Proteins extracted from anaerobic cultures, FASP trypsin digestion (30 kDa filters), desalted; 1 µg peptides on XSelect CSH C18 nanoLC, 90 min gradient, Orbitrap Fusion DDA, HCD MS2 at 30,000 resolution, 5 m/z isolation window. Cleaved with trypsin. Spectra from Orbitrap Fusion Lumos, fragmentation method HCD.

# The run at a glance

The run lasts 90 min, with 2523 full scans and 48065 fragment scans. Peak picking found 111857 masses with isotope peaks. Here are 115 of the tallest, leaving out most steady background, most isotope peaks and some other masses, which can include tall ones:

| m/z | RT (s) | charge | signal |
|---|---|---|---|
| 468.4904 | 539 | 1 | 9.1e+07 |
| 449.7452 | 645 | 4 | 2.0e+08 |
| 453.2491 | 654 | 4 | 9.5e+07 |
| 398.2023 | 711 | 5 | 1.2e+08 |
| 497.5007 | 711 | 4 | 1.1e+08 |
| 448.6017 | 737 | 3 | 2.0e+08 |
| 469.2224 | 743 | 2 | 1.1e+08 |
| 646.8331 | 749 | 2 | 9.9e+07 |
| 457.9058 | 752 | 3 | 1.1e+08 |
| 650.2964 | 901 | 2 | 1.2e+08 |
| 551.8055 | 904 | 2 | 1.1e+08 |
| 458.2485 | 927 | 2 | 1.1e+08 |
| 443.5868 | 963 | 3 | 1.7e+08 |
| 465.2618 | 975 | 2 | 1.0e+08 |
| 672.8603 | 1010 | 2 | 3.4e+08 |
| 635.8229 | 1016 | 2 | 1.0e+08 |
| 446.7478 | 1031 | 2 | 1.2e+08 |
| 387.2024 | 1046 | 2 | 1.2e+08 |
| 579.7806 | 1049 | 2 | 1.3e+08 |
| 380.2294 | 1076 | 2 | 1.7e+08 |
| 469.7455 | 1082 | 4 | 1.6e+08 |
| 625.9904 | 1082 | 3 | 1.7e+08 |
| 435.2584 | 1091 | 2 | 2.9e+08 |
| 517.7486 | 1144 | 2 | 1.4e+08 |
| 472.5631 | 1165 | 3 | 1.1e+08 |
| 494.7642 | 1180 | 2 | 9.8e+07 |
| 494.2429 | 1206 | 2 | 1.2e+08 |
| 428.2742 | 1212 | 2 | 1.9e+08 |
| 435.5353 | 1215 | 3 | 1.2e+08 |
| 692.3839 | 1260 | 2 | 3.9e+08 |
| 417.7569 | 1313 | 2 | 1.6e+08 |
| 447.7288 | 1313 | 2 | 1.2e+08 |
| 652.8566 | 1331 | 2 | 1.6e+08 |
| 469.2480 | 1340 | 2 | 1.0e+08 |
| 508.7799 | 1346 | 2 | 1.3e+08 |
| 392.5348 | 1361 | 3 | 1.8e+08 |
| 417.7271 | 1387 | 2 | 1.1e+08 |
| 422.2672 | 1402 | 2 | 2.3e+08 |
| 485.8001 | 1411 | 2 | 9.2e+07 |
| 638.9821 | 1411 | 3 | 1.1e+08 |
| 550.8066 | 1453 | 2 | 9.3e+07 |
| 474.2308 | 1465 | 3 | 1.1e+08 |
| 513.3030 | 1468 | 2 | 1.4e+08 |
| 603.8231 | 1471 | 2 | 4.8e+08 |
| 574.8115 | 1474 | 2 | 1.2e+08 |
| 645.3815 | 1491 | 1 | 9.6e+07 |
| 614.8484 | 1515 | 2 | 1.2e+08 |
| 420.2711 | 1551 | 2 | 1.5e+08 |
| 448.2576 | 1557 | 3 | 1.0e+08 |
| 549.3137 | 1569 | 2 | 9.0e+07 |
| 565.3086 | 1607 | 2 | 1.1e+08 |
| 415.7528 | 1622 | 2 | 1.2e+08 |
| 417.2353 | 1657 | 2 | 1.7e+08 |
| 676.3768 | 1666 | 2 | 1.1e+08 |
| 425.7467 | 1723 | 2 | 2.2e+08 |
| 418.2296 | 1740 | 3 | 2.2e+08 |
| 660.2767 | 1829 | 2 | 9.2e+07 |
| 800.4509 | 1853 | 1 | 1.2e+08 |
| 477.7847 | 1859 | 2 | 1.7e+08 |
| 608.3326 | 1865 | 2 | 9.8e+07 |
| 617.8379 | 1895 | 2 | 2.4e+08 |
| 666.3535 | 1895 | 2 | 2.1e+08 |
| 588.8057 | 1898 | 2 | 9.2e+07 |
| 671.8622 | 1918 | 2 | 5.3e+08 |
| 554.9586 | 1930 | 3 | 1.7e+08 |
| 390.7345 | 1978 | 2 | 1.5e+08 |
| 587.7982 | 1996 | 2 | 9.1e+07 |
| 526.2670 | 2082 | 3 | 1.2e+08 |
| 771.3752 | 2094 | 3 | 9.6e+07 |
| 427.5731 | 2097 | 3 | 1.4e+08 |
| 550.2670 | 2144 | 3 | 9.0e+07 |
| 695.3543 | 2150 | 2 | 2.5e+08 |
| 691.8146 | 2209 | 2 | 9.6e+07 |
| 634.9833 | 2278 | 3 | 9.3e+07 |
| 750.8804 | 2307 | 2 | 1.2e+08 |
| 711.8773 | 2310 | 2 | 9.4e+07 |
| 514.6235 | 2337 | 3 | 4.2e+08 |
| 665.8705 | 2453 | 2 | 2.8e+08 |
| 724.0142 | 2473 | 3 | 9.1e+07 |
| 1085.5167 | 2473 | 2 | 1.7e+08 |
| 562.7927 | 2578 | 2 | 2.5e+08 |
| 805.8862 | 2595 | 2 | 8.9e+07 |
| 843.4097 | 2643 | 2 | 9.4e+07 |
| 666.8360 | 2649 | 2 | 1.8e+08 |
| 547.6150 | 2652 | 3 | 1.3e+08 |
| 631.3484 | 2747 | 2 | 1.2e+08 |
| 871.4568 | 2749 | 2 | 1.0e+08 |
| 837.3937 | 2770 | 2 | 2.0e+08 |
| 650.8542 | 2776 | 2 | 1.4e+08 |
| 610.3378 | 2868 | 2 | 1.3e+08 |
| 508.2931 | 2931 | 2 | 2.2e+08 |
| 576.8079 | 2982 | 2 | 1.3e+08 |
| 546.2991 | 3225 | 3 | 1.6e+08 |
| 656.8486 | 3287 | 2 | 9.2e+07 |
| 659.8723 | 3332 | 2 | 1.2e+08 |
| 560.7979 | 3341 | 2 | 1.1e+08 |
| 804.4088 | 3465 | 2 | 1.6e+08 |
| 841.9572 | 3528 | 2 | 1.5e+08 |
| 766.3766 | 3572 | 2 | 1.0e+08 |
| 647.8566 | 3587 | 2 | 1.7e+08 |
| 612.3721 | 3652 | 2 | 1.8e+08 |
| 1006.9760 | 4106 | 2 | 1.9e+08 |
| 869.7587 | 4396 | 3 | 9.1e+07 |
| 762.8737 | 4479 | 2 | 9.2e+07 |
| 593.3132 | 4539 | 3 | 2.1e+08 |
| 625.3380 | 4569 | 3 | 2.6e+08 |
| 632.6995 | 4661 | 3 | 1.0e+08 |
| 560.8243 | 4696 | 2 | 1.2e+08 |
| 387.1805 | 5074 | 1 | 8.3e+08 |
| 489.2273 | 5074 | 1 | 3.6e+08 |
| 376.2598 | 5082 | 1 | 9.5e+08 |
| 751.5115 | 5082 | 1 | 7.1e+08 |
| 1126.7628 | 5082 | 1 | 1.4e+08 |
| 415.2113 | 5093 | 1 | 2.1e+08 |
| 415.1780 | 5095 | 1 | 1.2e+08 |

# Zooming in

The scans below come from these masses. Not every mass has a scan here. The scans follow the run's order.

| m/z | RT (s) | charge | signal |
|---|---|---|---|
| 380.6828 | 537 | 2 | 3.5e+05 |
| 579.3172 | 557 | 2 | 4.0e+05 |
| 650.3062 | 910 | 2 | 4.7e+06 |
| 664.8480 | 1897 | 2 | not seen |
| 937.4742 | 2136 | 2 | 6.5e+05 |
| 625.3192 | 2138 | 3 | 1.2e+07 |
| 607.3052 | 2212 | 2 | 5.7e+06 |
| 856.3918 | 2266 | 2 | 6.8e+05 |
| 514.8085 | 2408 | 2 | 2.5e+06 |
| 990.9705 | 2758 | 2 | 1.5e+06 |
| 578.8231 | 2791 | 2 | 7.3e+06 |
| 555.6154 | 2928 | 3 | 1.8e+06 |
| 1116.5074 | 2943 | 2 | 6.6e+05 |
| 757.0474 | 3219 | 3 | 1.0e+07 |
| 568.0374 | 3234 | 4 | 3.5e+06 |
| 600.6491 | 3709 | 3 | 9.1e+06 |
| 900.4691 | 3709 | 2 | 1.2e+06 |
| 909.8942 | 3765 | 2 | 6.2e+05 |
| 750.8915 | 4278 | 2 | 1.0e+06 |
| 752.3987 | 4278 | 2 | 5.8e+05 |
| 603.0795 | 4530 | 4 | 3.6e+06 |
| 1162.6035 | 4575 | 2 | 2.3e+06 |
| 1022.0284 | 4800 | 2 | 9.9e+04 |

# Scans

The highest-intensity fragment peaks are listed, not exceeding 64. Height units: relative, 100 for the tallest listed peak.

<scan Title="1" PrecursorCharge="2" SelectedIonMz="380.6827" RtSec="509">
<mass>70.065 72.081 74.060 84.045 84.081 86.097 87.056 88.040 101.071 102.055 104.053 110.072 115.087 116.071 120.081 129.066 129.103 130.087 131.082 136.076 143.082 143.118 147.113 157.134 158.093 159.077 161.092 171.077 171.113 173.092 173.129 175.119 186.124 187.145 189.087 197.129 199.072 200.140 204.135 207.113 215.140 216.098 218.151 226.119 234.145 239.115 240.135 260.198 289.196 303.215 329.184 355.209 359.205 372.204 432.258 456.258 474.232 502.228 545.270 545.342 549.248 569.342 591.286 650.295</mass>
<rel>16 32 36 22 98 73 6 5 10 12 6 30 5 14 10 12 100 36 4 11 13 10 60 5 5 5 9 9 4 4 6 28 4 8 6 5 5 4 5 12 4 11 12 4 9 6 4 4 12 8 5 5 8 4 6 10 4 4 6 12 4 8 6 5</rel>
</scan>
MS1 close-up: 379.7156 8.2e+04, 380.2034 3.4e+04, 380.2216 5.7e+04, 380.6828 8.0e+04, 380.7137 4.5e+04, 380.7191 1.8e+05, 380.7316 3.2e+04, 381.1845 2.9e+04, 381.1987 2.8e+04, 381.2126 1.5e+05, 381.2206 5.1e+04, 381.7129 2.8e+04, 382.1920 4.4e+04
Peaks accounted for: 70.07 is immonium P, 74.06 is a1, 87.06 is immonium N, 88.04 is immonium D, 158.09 is y1-NH3, 175.12 is y1, 199.07 is b2-NH3, 216.10 is b2, 359.21 is y3, 474.23 is y4, 545.27 is y5
Best candidate: TNADSPR
Reliability: highly likely, 90%

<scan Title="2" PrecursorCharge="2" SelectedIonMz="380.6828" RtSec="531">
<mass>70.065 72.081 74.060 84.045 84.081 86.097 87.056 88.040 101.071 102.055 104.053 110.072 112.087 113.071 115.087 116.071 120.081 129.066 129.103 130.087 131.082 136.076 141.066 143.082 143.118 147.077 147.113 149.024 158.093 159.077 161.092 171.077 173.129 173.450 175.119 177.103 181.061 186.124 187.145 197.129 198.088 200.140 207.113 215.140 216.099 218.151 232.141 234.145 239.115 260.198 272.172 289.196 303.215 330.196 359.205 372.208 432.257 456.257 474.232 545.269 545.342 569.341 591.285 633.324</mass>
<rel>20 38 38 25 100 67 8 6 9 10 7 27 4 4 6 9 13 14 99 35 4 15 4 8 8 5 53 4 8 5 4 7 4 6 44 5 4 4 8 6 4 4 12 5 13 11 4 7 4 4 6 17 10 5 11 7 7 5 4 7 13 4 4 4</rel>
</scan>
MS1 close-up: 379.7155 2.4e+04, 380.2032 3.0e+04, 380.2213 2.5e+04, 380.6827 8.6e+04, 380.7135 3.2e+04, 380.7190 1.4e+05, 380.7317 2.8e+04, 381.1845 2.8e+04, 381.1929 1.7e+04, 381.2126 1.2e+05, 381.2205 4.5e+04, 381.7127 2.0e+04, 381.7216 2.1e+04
The same precursor as scan 1 and at about the same time. Shared peaks include that scan's b2, y1, y3, y4 and y5.
Peaks accounted for: 70.07 is immonium P, 74.06 is a1, 87.06 is immonium N, 88.04 is immonium D, 112.09 is immonium R-NH3, 158.09 is y1-NH3, 175.12 is y1, 198.09 is b2-H2O, 216.10 is b2, 272.17 is y2, 359.21 is y3, 474.23 is y4, 545.27 is y5
Best candidate: TNADSPR
Reliability: almost certain, 98%

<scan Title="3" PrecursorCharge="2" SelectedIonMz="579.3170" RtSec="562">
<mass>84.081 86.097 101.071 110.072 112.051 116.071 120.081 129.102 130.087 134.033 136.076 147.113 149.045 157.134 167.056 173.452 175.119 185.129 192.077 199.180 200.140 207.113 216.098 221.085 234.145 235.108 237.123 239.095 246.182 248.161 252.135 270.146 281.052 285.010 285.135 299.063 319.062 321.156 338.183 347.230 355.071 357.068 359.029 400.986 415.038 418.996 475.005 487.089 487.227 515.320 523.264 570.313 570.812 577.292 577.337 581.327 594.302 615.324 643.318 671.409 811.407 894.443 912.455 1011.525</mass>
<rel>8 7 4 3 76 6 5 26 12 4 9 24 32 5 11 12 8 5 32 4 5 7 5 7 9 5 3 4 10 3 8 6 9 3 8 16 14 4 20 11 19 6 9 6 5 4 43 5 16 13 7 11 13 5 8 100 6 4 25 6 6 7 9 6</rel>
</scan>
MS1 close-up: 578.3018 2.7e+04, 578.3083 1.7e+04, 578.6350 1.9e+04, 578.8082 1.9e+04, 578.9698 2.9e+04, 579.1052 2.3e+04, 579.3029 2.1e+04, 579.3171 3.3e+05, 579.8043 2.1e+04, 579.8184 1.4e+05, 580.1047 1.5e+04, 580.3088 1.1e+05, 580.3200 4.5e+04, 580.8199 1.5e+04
Peaks accounted for: 84.08 is immonium K-NH3, 129.10 is y1-H2O, 130.09 is y1-NH3, 147.11 is y1, 246.18 is y2, 252.14 is internal-PAT-H2O, 270.15 is internal-PAT, 347.23 is y3, 487.23 is b4, 515.32 is y5, 570.31 is precursor-H2O²⁺, 570.81 is precursor-H2O²⁺+i, 615.32 is a6, 643.32 is b6, 671.41 is y7, 811.41 is b8, 894.44 is b9-H2O, 912.46 is b9, 1011.53 is b10
Best candidate: RTNDGVPATVK
Reliability: highly likely, 85%
Also possible: another sequence or form (less likely, 15%)

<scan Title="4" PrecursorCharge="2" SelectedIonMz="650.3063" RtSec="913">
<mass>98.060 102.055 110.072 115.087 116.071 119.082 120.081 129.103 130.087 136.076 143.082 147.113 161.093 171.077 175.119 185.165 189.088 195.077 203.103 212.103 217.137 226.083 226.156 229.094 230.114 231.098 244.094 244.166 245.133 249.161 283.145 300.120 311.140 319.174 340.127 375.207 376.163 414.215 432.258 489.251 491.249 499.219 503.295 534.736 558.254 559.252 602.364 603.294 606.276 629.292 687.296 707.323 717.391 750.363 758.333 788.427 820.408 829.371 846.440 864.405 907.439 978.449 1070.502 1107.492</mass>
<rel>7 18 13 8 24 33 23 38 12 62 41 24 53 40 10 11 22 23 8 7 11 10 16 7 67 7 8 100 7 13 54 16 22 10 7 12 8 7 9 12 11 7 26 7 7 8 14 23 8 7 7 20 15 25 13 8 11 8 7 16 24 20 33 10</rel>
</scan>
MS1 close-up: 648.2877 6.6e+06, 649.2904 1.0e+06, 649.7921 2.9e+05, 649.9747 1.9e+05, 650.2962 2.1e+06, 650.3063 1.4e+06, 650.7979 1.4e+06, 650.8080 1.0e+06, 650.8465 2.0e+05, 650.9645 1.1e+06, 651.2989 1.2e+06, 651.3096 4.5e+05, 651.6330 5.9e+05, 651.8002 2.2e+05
Peaks accounted for: 129.10 is y1-H2O, 130.09 is y1-NH3, 136.08 is immonium Y, 147.11 is y1, 212.10 is b2-H2O, 230.11 is b2, 491.25 is y4, 606.28 is y5, 707.32 is y6, 820.41 is y7, 907.44 is y8, 1070.50 is y9
Best candidate: TQYSLTDDQTK
Reliability: almost certain, 99%

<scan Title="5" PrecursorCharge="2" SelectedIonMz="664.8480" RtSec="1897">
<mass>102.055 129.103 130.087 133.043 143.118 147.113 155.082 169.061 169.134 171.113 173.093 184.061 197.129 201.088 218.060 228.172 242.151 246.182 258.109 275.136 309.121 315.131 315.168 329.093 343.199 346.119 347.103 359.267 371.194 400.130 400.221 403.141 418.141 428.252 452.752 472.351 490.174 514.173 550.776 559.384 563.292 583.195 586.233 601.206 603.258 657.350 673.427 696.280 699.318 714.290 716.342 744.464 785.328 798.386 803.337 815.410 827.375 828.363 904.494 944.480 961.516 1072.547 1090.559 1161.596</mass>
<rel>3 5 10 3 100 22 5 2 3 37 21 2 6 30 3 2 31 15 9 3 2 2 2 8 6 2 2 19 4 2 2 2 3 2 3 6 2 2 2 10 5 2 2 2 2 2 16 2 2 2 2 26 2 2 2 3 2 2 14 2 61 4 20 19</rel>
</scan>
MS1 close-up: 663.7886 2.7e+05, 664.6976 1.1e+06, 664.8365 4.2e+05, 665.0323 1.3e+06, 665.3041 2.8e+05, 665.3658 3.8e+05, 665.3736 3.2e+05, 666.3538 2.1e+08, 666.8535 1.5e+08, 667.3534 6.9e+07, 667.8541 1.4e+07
Peaks accounted for: no assignments
Best candidate: no confident match

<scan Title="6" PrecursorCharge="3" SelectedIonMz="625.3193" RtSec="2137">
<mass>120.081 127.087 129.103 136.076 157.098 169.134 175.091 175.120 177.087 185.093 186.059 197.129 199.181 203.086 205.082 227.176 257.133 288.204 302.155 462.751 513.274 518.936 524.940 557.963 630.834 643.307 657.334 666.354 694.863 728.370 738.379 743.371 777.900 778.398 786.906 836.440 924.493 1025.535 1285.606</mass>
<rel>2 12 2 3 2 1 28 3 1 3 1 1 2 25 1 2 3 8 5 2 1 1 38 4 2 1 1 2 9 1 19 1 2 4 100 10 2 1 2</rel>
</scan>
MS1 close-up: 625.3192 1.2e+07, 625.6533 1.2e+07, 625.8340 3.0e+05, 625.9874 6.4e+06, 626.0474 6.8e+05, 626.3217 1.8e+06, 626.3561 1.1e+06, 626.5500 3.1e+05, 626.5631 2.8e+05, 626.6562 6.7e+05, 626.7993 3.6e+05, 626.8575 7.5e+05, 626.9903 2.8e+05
Peaks accounted for: 157.10 is internal-PS-CO, 169.13 is internal-VP-CO, 175.09 is a2, 175.12 is y1, 185.09 is internal-PS, 197.13 is internal-VP, 203.09 is b2, 288.20 is y2, 302.16 is b3, 524.94 is y15³⁺, 557.96 is y16³⁺, 630.83 is y11²⁺, 666.35 is y12²⁺, 694.86 is y13²⁺, 738.38 is y14²⁺, 777.90 is y15-H2O²⁺, 778.40 is y15-NH3²⁺, 786.91 is y15²⁺, 836.44 is y16²⁺
Best candidate: AMVPSGASTGEREALELR
Reliability: highly likely, 90%

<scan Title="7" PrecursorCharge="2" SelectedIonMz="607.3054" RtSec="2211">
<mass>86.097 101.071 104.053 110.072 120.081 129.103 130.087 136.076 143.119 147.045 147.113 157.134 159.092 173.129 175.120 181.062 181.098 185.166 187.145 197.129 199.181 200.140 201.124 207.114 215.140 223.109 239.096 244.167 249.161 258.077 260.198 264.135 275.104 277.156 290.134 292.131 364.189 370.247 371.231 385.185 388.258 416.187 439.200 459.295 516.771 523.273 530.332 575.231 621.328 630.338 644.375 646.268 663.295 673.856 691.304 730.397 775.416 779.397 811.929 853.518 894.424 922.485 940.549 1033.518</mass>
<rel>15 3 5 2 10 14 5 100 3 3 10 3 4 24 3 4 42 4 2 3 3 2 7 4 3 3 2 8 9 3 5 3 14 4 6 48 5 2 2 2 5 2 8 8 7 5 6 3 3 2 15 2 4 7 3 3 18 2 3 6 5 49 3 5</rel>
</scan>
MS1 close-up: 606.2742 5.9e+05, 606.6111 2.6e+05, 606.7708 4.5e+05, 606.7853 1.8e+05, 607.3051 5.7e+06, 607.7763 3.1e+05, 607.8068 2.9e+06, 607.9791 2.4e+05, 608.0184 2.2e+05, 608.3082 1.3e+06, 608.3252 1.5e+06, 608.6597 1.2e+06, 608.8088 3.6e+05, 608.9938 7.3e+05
Peaks accounted for: 86.10 is immonium L/I, 101.07 is immonium Q, 104.05 is immonium M, 120.08 is immonium F, 129.10 is y1-H2O, 130.09 is y1-NH3, 136.08 is immonium Y, 147.11 is y1, 260.20 is y2, 264.14 is a2, 275.10 is b2-NH3, 292.13 is b2, 370.25 is y3-H2O, 371.23 is y3-NH3, 385.19 is internal-NAAQ, 388.26 is y3, 439.20 is b3, 459.30 is y4, 530.33 is y5, 644.38 is y6, 775.42 is y7, 922.49 is y8, 1033.52 is y9-NH3
Best candidate: YQFMNAAQIK
Reliability: almost certain, 99%

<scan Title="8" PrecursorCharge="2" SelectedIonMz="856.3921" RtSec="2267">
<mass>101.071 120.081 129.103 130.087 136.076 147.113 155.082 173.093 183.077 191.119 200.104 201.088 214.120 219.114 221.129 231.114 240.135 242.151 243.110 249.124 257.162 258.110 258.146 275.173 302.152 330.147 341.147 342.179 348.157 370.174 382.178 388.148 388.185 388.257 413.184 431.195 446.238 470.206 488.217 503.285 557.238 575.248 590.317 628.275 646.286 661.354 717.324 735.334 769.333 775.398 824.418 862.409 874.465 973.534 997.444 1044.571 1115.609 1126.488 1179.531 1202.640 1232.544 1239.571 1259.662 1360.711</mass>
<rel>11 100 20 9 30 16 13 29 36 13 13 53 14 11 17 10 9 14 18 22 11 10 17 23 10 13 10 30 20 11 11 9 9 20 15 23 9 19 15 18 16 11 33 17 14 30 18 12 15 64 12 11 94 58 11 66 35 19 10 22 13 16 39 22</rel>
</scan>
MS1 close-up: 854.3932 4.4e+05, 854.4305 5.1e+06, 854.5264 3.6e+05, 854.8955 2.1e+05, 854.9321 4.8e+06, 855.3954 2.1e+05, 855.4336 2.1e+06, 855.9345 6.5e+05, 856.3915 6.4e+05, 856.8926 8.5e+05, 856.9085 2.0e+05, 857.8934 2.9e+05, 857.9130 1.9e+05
Peaks accounted for: 101.07 is immonium Q, 129.10 is y1-H2O, 130.09 is y1-NH3, 136.08 is immonium Y, 147.11 is y1, 214.12 is b2, 342.18 is b3, 446.24 is y4, 769.33 is y6, 997.44 is y8, 1126.49 is y9, 1239.57 is y10
Best candidate: VNQMIEDIC[Carbamidomethyl]YNNAK
Reliability: highly likely, 90%

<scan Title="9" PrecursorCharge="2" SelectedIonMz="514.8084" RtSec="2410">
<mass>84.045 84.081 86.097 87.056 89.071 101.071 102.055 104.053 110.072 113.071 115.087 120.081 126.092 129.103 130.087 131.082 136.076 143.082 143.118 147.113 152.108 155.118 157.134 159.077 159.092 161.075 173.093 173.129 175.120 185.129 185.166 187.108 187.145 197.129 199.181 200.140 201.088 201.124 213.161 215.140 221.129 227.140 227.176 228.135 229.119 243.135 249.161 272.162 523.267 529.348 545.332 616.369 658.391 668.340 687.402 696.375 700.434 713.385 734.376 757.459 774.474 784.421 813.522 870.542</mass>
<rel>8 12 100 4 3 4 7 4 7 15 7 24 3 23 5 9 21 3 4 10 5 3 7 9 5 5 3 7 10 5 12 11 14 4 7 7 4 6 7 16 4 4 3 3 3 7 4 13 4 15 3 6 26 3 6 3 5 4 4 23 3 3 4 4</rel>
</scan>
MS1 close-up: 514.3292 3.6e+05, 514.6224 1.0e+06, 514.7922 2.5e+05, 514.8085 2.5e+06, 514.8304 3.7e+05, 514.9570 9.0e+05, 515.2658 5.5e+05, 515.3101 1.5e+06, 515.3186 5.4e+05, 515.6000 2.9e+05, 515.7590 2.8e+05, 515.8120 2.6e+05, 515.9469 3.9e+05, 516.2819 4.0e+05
Peaks accounted for: 84.05 is immonium E-H2O, 86.10 is immonium L/I, 102.06 is immonium E, 131.08 is a2, 159.08 is b2, 175.12 is y1, 272.16 is b3, 529.35 is y5, 658.39 is y6, 757.46 is y7, 870.54 is y8
Best candidate: SAIVEGLALR
Reliability: almost certain, 99%

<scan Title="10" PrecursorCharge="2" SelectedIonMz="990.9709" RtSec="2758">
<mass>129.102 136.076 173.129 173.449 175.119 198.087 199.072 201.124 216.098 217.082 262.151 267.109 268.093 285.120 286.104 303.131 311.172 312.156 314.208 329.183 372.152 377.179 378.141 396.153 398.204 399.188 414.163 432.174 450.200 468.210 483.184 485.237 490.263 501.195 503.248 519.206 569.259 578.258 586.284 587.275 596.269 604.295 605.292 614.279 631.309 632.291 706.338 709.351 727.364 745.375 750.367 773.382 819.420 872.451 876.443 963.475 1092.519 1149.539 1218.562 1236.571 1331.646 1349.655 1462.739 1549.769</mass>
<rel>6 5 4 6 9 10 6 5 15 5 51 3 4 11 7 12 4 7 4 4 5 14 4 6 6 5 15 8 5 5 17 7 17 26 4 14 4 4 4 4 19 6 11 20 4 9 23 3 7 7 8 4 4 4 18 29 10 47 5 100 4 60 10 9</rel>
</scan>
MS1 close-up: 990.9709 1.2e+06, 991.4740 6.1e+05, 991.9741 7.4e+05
Peaks accounted for: 173.13 is internal-SI-CO, 175.12 is y1, 198.09 is internal-SQ-H2O, 199.07 is b2-H2O, 201.12 is internal-SI, 216.10 is internal-SQ, 217.08 is b2, 262.15 is y2, 285.12 is internal-SSQ-H2O, 286.10 is b3-H2O, 303.13 is internal-SSQ, 311.17 is internal-QSI-H2O, 314.21 is internal-SII, 329.18 is internal-QSI, 377.18 is y3, 414.16 is b4-H2O, 432.17 is b4, 490.26 is y4, 501.20 is b5-H2O, 519.21 is b5, 587.28 is y5-H2O, 604.30 is a6, 605.29 is y5, 614.28 is b6-H2O, 632.29 is b6, 706.34 is y6, 727.36 is b7-H2O, 745.38 is b7, 819.42 is y7, 876.44 is y8, 963.48 is y9, 1092.52 is y10, 1149.54 is y11, 1218.56 is y12-H2O, 1236.57 is y12, 1331.65 is y13-H2O, 1349.66 is y13, 1462.74 is y14, 1549.77 is y15
Best candidate: ESSQSIISGESGITDIDSR
Reliability: almost certain, 99%

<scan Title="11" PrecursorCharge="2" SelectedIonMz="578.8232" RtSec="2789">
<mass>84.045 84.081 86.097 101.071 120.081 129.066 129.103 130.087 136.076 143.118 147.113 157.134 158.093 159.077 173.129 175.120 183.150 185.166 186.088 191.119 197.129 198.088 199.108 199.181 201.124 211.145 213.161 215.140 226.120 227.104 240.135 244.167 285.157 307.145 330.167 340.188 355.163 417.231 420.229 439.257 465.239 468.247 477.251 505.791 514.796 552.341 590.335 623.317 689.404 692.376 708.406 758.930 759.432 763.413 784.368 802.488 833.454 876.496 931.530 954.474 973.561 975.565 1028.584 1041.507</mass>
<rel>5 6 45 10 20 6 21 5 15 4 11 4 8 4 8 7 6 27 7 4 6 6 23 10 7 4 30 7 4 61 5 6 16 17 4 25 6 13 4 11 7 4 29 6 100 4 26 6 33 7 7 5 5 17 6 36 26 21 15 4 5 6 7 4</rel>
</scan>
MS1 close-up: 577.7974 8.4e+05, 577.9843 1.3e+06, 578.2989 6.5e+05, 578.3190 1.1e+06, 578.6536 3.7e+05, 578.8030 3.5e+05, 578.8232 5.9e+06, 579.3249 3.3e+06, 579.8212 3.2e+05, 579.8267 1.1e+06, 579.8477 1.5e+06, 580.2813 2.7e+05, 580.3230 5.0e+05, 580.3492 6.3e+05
Peaks accounted for: 84.05 is immonium E-H2O, 84.08 is immonium K-NH3, 86.10 is immonium L/I, 101.07 is a2, 129.07 is b2, 129.10 is y1-H2O, 130.09 is y1-NH3, 147.11 is y1, 185.17 is internal-IV-CO, 199.11 is internal-PE-CO, 213.16 is internal-IV, 226.12 is b3, 227.10 is internal-PE, 307.15 is y2, 340.19 is internal-PEI, 355.16 is b4, 420.23 is y3, 439.26 is internal-PEIV, 468.25 is b5, 477.25 is y4, 505.79 is y9-H2O²⁺, 514.80 is y9²⁺, 552.34 is internal-PEIVL, 590.34 is y5, 689.40 is y6, 802.49 is y7, 931.53 is y8, 1028.58 is y9
Best candidate: GAPEIVLGLC[Carbamidomethyl]K
Reliability: almost certain, 99%

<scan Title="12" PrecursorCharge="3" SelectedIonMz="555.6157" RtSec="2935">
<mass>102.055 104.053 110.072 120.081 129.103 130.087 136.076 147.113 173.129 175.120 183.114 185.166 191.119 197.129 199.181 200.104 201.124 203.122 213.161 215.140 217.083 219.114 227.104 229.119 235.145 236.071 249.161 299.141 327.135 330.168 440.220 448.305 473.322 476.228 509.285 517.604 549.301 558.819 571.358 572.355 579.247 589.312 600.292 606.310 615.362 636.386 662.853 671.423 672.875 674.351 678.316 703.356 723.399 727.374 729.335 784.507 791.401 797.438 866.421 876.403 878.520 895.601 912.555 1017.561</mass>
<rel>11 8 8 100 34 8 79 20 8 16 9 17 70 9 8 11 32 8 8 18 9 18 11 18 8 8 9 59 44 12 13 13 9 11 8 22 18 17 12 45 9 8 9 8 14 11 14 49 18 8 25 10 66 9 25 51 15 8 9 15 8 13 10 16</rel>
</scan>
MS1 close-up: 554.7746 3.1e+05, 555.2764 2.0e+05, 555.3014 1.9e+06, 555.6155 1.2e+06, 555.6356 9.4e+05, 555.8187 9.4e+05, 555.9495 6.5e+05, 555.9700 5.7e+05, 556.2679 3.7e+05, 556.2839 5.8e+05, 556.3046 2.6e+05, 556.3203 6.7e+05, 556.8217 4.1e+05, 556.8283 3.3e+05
Peaks accounted for: 102.06 is immonium E, 104.05 is immonium M, 129.10 is y1-H2O, 130.09 is y1-NH3, 136.08 is immonium Y, 147.11 is y1, 440.22 is y7-NH3²⁺, 473.32 is y4, 517.60 is y13³⁺, 606.31 is y10²⁺, 636.39 is y5, 662.85 is y11²⁺, 727.37 is y12²⁺
Best candidate: GGPELDLSEMYAVRK
Reliability: highly likely, 90%

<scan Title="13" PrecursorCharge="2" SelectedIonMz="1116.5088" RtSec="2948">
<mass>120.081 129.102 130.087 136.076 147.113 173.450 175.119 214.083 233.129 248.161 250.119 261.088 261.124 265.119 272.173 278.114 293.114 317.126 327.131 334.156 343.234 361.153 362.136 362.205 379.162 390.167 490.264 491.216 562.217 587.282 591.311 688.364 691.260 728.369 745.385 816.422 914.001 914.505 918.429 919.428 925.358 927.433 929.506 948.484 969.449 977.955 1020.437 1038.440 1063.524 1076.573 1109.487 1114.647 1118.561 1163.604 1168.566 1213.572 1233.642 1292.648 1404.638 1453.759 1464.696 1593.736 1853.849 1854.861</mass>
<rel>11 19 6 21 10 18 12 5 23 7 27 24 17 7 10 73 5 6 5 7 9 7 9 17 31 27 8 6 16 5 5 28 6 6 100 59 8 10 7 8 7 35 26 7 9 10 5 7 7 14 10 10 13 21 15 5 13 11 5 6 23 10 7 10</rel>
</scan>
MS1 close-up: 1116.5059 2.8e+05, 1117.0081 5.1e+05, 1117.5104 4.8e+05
Peaks accounted for: no assignments
Best candidate: unidentified

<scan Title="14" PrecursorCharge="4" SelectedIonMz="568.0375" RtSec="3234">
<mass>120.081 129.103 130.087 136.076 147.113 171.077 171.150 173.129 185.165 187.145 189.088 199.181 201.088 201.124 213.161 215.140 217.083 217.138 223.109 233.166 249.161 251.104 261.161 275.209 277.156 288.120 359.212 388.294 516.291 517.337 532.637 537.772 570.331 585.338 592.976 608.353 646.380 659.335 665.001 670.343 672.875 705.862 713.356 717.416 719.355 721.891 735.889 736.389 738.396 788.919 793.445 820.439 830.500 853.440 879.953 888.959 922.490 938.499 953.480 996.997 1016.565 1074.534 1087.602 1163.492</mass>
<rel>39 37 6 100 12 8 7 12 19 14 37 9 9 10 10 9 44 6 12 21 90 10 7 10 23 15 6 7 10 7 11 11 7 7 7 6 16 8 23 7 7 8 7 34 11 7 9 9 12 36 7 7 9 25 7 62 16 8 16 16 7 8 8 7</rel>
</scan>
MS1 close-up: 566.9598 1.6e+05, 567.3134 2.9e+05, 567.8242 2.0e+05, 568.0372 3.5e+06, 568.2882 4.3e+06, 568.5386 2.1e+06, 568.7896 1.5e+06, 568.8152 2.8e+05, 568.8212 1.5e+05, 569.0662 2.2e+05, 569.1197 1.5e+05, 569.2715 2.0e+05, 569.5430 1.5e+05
Peaks accounted for: 129.10 is y1-H2O, 130.09 is y1-NH3, 136.08 is immonium Y, 147.11 is y1, 189.09 is internal-SE-CO, 201.09 is internal-EA, 217.08 is internal-SE, 223.11 is internal-YS-CO, 249.16 is a2, 251.10 is internal-YS, 275.21 is y2, 277.16 is b2, 288.12 is internal-SEA, 359.21 is y6²⁺, 388.29 is y3, 517.34 is y4, 592.98 is y16³⁺, 608.35 is y11²⁺, 646.38 is y5, 665.00 is y18³⁺, 672.88 is y12²⁺, 717.42 is y6, 719.36 is y19³⁺, 738.40 is y13²⁺, 788.92 is y14²⁺, 830.50 is y7, 853.44 is y15²⁺, 879.95 is y16-H2O²⁺, 888.96 is y16²⁺, 953.48 is y17²⁺, 997.00 is y18²⁺, 1016.57 is y9, 1087.60 is y10
Best candidate: IYSEAETMEKADALAEEIKK
Reliability: almost certain, 99%

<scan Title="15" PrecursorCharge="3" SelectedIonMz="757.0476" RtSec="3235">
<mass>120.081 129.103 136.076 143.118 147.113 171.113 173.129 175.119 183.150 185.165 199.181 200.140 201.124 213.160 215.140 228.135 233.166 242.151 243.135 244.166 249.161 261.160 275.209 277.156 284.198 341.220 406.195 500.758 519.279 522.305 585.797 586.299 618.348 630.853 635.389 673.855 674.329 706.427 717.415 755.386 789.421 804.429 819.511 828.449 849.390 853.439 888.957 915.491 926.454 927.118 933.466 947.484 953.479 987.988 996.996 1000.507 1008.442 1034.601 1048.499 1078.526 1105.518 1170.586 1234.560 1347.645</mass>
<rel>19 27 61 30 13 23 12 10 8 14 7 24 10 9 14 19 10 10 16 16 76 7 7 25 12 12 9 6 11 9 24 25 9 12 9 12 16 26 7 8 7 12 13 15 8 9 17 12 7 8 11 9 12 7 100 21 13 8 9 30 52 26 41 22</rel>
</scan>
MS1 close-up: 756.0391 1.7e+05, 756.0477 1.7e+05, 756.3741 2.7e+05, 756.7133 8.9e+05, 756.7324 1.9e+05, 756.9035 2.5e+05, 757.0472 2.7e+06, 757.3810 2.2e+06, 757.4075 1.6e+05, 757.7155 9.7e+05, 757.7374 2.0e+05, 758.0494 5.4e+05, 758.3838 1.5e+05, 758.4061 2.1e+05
The same neutral mass as scan 14, in a different charge state and at about the same time. Recurring here: scan 14's b2, y1, y2, y6, y15²⁺, y16²⁺, y17²⁺ and y18²⁺.
Peaks accounted for: 129.10 is y1-H2O, 136.08 is immonium Y, 147.11 is y1, 249.16 is a2, 275.21 is y2, 277.16 is b2, 717.42 is y6, 853.44 is y15²⁺, 888.96 is y16²⁺, 953.48 is y17²⁺, 987.99 is y18-H2O²⁺, 997.00 is y18²⁺, 1078.53 is y19²⁺
Best candidate: IYSEAETMEKADALAEEIKK
Reliability: highly likely, 90%
Probably co-isolated: YGQGKNDTGSPESQIALFSIR (3+, m/z 756.71): 175.12 is y1, 522.31 is y4, 635.39 is y5, 706.43 is y6, 819.51 is y7, 1008.44 is b10, 1034.60 is y9

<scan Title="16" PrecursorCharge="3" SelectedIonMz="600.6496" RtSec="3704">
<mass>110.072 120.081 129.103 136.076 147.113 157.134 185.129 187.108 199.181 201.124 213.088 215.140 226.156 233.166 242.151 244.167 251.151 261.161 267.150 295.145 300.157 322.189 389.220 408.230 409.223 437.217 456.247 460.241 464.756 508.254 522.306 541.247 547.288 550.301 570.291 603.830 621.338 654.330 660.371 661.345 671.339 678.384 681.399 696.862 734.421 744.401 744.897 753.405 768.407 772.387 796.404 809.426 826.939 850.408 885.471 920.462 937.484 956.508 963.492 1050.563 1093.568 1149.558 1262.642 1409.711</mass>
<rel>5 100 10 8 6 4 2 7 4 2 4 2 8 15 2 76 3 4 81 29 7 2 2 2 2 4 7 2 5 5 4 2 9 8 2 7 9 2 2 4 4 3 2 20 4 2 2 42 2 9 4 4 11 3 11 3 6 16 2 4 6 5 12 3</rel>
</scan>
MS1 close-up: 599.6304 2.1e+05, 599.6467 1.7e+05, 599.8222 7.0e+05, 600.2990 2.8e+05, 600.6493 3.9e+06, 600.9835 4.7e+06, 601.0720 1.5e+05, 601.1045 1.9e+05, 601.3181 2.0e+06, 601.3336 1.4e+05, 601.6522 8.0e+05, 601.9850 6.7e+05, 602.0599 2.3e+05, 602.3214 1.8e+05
Peaks accounted for: 110.07 is immonium H, 120.08 is immonium F, 129.10 is y1-H2O, 147.11 is y1, 157.13 is internal-IA-CO, 185.13 is internal-IA, 213.09 is internal-PD, 215.14 is internal-LT, 226.16 is y2-H2O, 244.17 is y2, 251.15 is internal-LH, 267.15 is a2, 295.15 is b2, 300.16 is internal-IAD, 322.19 is internal-LHA, 408.23 is b3, 437.22 is internal-ADLH, 456.25 is y4, 547.29 is y10²⁺, 570.29 is y5, 603.83 is y11²⁺, 661.35 is y12²⁺, 671.34 is y6, 696.86 is y13²⁺, 744.40 is y14-H2O²⁺, 744.90 is y14-NH3²⁺, 753.41 is y14²⁺, 772.39 is y7, 826.94 is y15²⁺, 885.47 is y8, 956.51 is y9, 1093.57 is y10
Best candidate: FFIADLHALTTNPDPK
Reliability: almost certain, 99%
Probably co-isolated: FIQMFADVVK (2+, m/z 599.32): 261.16 is b2, 389.22 is b3, 678.38 is y6, 809.43 is y7, 937.48 is y8, 1050.56 is y9

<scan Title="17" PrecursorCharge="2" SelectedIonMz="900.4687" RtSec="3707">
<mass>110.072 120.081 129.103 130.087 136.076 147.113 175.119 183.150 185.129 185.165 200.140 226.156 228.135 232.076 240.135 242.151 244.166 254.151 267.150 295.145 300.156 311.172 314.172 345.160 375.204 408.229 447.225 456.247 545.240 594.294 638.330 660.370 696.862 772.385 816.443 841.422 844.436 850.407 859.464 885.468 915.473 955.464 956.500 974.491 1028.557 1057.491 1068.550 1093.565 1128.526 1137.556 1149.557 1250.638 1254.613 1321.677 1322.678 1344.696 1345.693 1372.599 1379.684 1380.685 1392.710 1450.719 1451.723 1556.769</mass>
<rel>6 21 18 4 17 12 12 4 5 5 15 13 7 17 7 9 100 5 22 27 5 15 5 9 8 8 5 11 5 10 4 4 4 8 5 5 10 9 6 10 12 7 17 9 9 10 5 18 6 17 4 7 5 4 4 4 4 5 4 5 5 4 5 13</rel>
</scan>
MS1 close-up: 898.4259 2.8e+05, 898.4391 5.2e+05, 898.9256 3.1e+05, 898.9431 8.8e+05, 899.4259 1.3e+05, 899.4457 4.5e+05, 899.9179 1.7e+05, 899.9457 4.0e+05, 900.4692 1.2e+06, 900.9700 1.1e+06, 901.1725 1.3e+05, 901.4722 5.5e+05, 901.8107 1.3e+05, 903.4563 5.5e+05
Same neutral mass as scan 16, at another charge and at about the same time. Shared peaks include that scan's y1, y2, y4, y7, y8, y9, y10 and y13²⁺.
Peaks accounted for: 110.07 is immonium H, 120.08 is immonium F, 129.10 is y1-H2O, 130.09 is y1-NH3, 147.11 is y1, 185.13 is internal-IA, 226.16 is y2-H2O, 244.17 is y2, 267.15 is a2, 295.15 is b2, 300.16 is internal-IAD, 408.23 is b3, 447.23 is internal-FIAD, 456.25 is y4, 594.29 is b5, 696.86 is y13²⁺, 772.39 is y7, 816.44 is a7, 844.44 is b7, 885.47 is y8, 915.47 is b8, 956.50 is y9, 1028.56 is b9, 1093.57 is y10, 1321.68 is y12, 1322.68 is y12+i, 1344.70 is b12, 1345.69 is b12+i, 1392.71 is y13, 1556.77 is b14
Best candidate: FFIADLHALTTNPDPK
Reliability: almost certain, 99%

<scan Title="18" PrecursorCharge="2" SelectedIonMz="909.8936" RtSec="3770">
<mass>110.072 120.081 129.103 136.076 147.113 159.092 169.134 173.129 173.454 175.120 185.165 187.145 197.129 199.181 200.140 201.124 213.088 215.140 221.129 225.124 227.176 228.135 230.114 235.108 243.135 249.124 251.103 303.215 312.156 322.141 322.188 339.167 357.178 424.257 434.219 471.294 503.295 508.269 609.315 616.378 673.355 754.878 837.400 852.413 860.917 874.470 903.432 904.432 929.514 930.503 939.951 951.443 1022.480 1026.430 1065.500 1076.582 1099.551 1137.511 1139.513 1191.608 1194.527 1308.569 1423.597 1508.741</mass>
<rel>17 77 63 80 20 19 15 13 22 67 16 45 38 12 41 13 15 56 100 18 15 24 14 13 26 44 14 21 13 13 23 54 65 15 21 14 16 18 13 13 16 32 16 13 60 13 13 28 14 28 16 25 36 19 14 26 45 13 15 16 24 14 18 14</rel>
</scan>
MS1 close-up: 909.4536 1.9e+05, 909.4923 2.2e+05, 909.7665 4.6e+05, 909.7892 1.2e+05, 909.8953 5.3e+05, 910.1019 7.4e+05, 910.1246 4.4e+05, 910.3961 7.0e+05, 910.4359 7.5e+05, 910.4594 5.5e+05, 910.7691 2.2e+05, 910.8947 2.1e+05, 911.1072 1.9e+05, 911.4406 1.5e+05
Peaks accounted for: 120.08 is immonium F, 159.09 is immonium W, 175.12 is y1, 221.13 is a2, 249.12 is b2, 322.19 is y2, 508.27 is y3, 609.32 is y4, 837.40 is y6, 951.44 is y7, 1022.48 is y8, 1137.51 is y9, 1194.53 is y10, 1308.57 is y11, 1423.60 is y12
Best candidate: TFFDNGDANNNTWFR
Reliability: almost certain, 99%

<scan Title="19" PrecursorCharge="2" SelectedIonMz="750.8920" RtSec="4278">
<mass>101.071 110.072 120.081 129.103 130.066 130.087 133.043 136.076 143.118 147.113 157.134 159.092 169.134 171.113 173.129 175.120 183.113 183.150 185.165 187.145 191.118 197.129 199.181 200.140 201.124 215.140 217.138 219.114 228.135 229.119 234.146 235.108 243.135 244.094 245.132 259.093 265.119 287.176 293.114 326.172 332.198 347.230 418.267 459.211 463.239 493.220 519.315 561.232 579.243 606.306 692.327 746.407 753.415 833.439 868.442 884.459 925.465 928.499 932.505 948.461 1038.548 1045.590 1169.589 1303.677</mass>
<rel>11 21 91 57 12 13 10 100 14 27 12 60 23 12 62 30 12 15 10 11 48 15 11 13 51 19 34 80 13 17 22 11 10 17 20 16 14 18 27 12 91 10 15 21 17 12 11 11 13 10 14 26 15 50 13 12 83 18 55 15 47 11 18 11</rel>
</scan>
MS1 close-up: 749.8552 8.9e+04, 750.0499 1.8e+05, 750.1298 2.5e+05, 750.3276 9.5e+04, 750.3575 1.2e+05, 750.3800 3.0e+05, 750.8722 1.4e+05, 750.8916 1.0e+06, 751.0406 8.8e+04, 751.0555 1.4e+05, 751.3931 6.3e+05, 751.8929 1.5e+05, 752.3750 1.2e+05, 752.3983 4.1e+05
Peaks accounted for: 120.08 is immonium F, 129.10 is y1-H2O, 130.09 is y1-NH3, 136.08 is immonium Y, 143.12 is internal-IG-CO, 147.11 is y1, 171.11 is internal-IG, 173.13 is internal-IS-CO, 183.11 is internal-IS-H2O, 191.12 is a2, 201.12 is internal-IS, 217.14 is internal-LM-CO, 219.11 is b2, 234.15 is y2, 235.11 is internal-YA, 245.13 is internal-LM, 332.20 is b3, 347.23 is y3, 418.27 is y4, 463.24 is b4, 519.32 is y5, 753.42 is y7, 868.44 is y8, 925.47 is y9, 1038.55 is y10, 1169.59 is y11
Best candidate: FALMIGDYATAISK
Reliability: almost certain, 99%

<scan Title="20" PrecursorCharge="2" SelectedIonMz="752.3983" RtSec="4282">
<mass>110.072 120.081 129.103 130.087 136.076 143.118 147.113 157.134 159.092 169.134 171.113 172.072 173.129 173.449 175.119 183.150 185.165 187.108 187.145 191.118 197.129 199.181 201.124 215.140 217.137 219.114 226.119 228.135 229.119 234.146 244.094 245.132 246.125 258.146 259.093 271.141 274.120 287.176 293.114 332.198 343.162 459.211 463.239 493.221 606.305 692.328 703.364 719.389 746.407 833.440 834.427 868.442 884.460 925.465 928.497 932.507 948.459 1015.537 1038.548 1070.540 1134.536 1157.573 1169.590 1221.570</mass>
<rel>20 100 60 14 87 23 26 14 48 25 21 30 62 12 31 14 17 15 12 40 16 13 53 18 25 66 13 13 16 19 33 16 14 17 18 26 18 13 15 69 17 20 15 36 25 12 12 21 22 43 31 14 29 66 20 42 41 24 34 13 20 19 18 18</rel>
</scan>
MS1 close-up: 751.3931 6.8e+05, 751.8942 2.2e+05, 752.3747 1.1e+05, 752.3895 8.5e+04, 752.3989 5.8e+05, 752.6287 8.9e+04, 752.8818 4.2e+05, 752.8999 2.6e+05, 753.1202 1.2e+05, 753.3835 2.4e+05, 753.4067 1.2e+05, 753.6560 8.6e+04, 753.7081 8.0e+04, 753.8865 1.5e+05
Peaks accounted for: 120.08 is immonium F, 129.10 is y1-H2O, 130.09 is y1-NH3, 136.08 is immonium Y, 147.11 is y1, 191.12 is a2, 219.11 is b2, 234.15 is y2, 332.20 is b3, 463.24 is b4, 868.44 is y8, 925.47 is y9, 1038.55 is y10, 1169.59 is y11
Best candidate: FALMIGDYATAISK selected as M+3
Reliability: almost certain, 99%

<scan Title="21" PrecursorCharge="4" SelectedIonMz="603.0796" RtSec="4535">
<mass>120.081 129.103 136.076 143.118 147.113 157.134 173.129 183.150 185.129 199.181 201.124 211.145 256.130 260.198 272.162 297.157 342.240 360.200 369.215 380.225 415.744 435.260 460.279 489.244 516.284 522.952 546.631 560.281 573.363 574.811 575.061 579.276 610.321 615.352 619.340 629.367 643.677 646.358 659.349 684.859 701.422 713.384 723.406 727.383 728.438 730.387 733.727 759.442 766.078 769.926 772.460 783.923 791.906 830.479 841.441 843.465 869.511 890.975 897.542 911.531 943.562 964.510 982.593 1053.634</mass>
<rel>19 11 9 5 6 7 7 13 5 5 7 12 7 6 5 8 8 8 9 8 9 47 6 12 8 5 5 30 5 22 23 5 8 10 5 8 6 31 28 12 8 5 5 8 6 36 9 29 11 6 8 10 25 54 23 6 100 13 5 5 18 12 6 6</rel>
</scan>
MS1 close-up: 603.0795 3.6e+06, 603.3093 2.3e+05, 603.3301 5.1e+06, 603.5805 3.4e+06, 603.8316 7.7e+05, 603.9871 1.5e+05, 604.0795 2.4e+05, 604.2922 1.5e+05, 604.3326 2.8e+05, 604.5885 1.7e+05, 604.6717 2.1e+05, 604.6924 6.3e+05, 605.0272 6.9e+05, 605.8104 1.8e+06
Peaks accounted for: 120.08 is immonium F, 183.15 is a2, 211.15 is b2, 256.13 is internal-PSA, 272.16 is internal-SAL, 360.20 is y3, 369.22 is b4, 489.24 is y4, 516.28 is internal-PSALF, 522.95 is b14³⁺, 560.28 is y5, 574.81 is y21⁴⁺, 575.06 is y21⁴⁺+i, 615.35 is internal-PSALFV, 619.34 is y11²⁺, 629.37 is b6, 659.35 is y6, 684.86 is y12²⁺, 728.44 is b7, 730.39 is y7, 733.73 is y20³⁺, 766.08 is y21³⁺, 783.92 is b14²⁺, 791.91 is y14²⁺, 841.44 is y15²⁺, 843.47 is y8, 890.98 is y16²⁺, 964.51 is y17²⁺
Best candidate: LPSALFVVDVMKEHIAVAEANR
Reliability: almost certain, 99%

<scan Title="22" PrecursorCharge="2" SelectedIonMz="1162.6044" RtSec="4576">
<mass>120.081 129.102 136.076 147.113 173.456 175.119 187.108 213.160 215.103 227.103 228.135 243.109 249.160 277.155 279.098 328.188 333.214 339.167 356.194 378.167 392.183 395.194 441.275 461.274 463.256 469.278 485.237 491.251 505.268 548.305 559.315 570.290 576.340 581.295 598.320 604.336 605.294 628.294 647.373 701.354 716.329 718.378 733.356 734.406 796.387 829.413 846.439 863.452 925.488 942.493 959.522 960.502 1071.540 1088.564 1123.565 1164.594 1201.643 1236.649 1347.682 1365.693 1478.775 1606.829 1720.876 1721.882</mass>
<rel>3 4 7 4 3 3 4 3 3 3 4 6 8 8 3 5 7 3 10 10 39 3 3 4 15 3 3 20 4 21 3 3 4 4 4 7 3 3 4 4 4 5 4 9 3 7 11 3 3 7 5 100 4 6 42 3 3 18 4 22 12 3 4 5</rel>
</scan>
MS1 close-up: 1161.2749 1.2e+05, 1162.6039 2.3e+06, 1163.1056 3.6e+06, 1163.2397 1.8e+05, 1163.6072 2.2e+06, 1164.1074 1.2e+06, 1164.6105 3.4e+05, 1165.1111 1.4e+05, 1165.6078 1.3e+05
Peaks accounted for: 129.10 is y1-H2O, 136.08 is immonium Y, 147.11 is y1, 187.11 is internal-SV, 213.16 is internal-VL, 215.10 is internal-DV, 227.10 is internal-PE, 228.14 is internal-LN, 243.11 is internal-NQ, 249.16 is a2, 277.16 is b2, 279.10 is internal-YD, 328.19 is internal-DVL, 333.21 is y3, 356.19 is internal-LNQ, 378.17 is internal-YDV, 392.18 is b3, 461.27 is y4, 463.26 is a4, 469.28 is internal-LNQL, 485.24 is internal-NQLE, 491.25 is b4, 548.31 is y5, 576.34 is a5, 604.34 is b5, 628.29 is internal-PESVSQ, 647.37 is y6, 701.35 is b6-NH3, 718.38 is b6, 734.41 is y7, 829.41 is b7-NH3, 846.44 is b7, 863.45 is y8, 942.49 is b8-NH3, 959.52 is b8, 960.50 is y9, 1071.54 is b9-NH3, 1088.56 is b9, 1123.57 is y10, 1201.64 is b10, 1236.65 is y11, 1347.68 is b11-NH3, 1365.69 is y12, 1478.78 is y13, 1606.83 is y14, 1720.88 is y15, 1721.88 is y15+i
Best candidate: IYDVLNQLELYPESVSQSVK
Reliability: almost certain, 99%

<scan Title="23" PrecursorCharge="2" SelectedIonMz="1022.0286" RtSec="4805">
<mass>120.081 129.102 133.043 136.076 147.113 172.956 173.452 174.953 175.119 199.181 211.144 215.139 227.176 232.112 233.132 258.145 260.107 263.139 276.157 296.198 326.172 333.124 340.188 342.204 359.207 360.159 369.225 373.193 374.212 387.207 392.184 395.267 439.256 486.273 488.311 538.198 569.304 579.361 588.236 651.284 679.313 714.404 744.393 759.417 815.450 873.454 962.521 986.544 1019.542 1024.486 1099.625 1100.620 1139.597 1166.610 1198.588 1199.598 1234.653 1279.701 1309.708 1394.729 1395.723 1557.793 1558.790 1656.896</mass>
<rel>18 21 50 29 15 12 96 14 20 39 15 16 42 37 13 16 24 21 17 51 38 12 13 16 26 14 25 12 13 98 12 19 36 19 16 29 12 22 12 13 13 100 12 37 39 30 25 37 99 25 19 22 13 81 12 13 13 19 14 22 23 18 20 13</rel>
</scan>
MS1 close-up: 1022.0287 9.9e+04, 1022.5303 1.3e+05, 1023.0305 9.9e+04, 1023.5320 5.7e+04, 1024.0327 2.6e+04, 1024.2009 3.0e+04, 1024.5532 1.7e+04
Peaks accounted for: 120.08 is immonium F, 129.10 is y1-H2O, 133.04 is immonium C(cam), 136.08 is immonium Y, 147.11 is y1, 199.18 is a2, 227.18 is b2, 232.11 is internal-C[Carbamidomethyl]V-CO, 258.15 is y2-H2O, 260.11 is internal-C[Carbamidomethyl]V, 263.14 is internal-VY, 276.16 is y2, 340.19 is internal-PEL, 342.20 is internal-ELV, 359.21 is a3, 373.19 is internal-LC[Carbamidomethyl]V, 387.21 is b3, 392.18 is internal-YDL, 439.26 is internal-PELV, 486.27 is b4, 488.31 is y4, 538.20 is internal-C[Carbamidomethyl]VYD, 714.40 is y6, 815.45 is y7, 962.52 is y8, 1019.54 is y9, 1166.61 is y10, 1279.70 is y11, 1394.73 is y12, 1395.72 is y12+i, 1557.79 is y13, 1558.79 is y13+i
Best candidate: LLC[Carbamidomethyl]VYDLFGFTPELVEK
Reliability: almost certain, 99%

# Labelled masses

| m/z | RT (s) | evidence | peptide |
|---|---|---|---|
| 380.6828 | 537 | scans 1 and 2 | TNADSPR |
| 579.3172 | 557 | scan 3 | RTNDGVPATVK |
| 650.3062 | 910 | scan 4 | TQYSLTDDQTK |
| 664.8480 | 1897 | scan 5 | unknown |
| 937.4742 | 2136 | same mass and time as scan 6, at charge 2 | AMVPSGASTGEREALELR |
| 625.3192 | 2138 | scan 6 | AMVPSGASTGEREALELR |
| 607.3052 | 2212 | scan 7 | YQFMNAAQIK |
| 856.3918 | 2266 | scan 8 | VNQMIEDIC[Carbamidomethyl]YNNAK |
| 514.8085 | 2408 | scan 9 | SAIVEGLALR |
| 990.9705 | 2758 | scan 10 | ESSQSIISGESGITDIDSR |
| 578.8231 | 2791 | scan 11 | GAPEIVLGLC[Carbamidomethyl]K |
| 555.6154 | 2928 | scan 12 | GGPELDLSEMYAVRK |
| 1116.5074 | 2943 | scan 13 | unknown |
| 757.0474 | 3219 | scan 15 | IYSEAETMEKADALAEEIKK |
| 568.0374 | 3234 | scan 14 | IYSEAETMEKADALAEEIKK |
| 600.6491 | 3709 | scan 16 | FFIADLHALTTNPDPK |
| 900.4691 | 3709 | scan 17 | FFIADLHALTTNPDPK |
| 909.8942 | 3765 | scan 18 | TFFDNGDANNNTWFR |
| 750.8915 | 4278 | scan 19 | FALMIGDYATAISK |
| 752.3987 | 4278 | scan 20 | FALMIGDYATAISK selected as M+3 |
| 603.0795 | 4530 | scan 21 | LPSALFVVDVMKEHIAVAEANR |
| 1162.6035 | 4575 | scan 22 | IYDVLNQLELYPESVSQSVK |
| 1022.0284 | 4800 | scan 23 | LLC[Carbamidomethyl]VYDLFGFTPELVEK |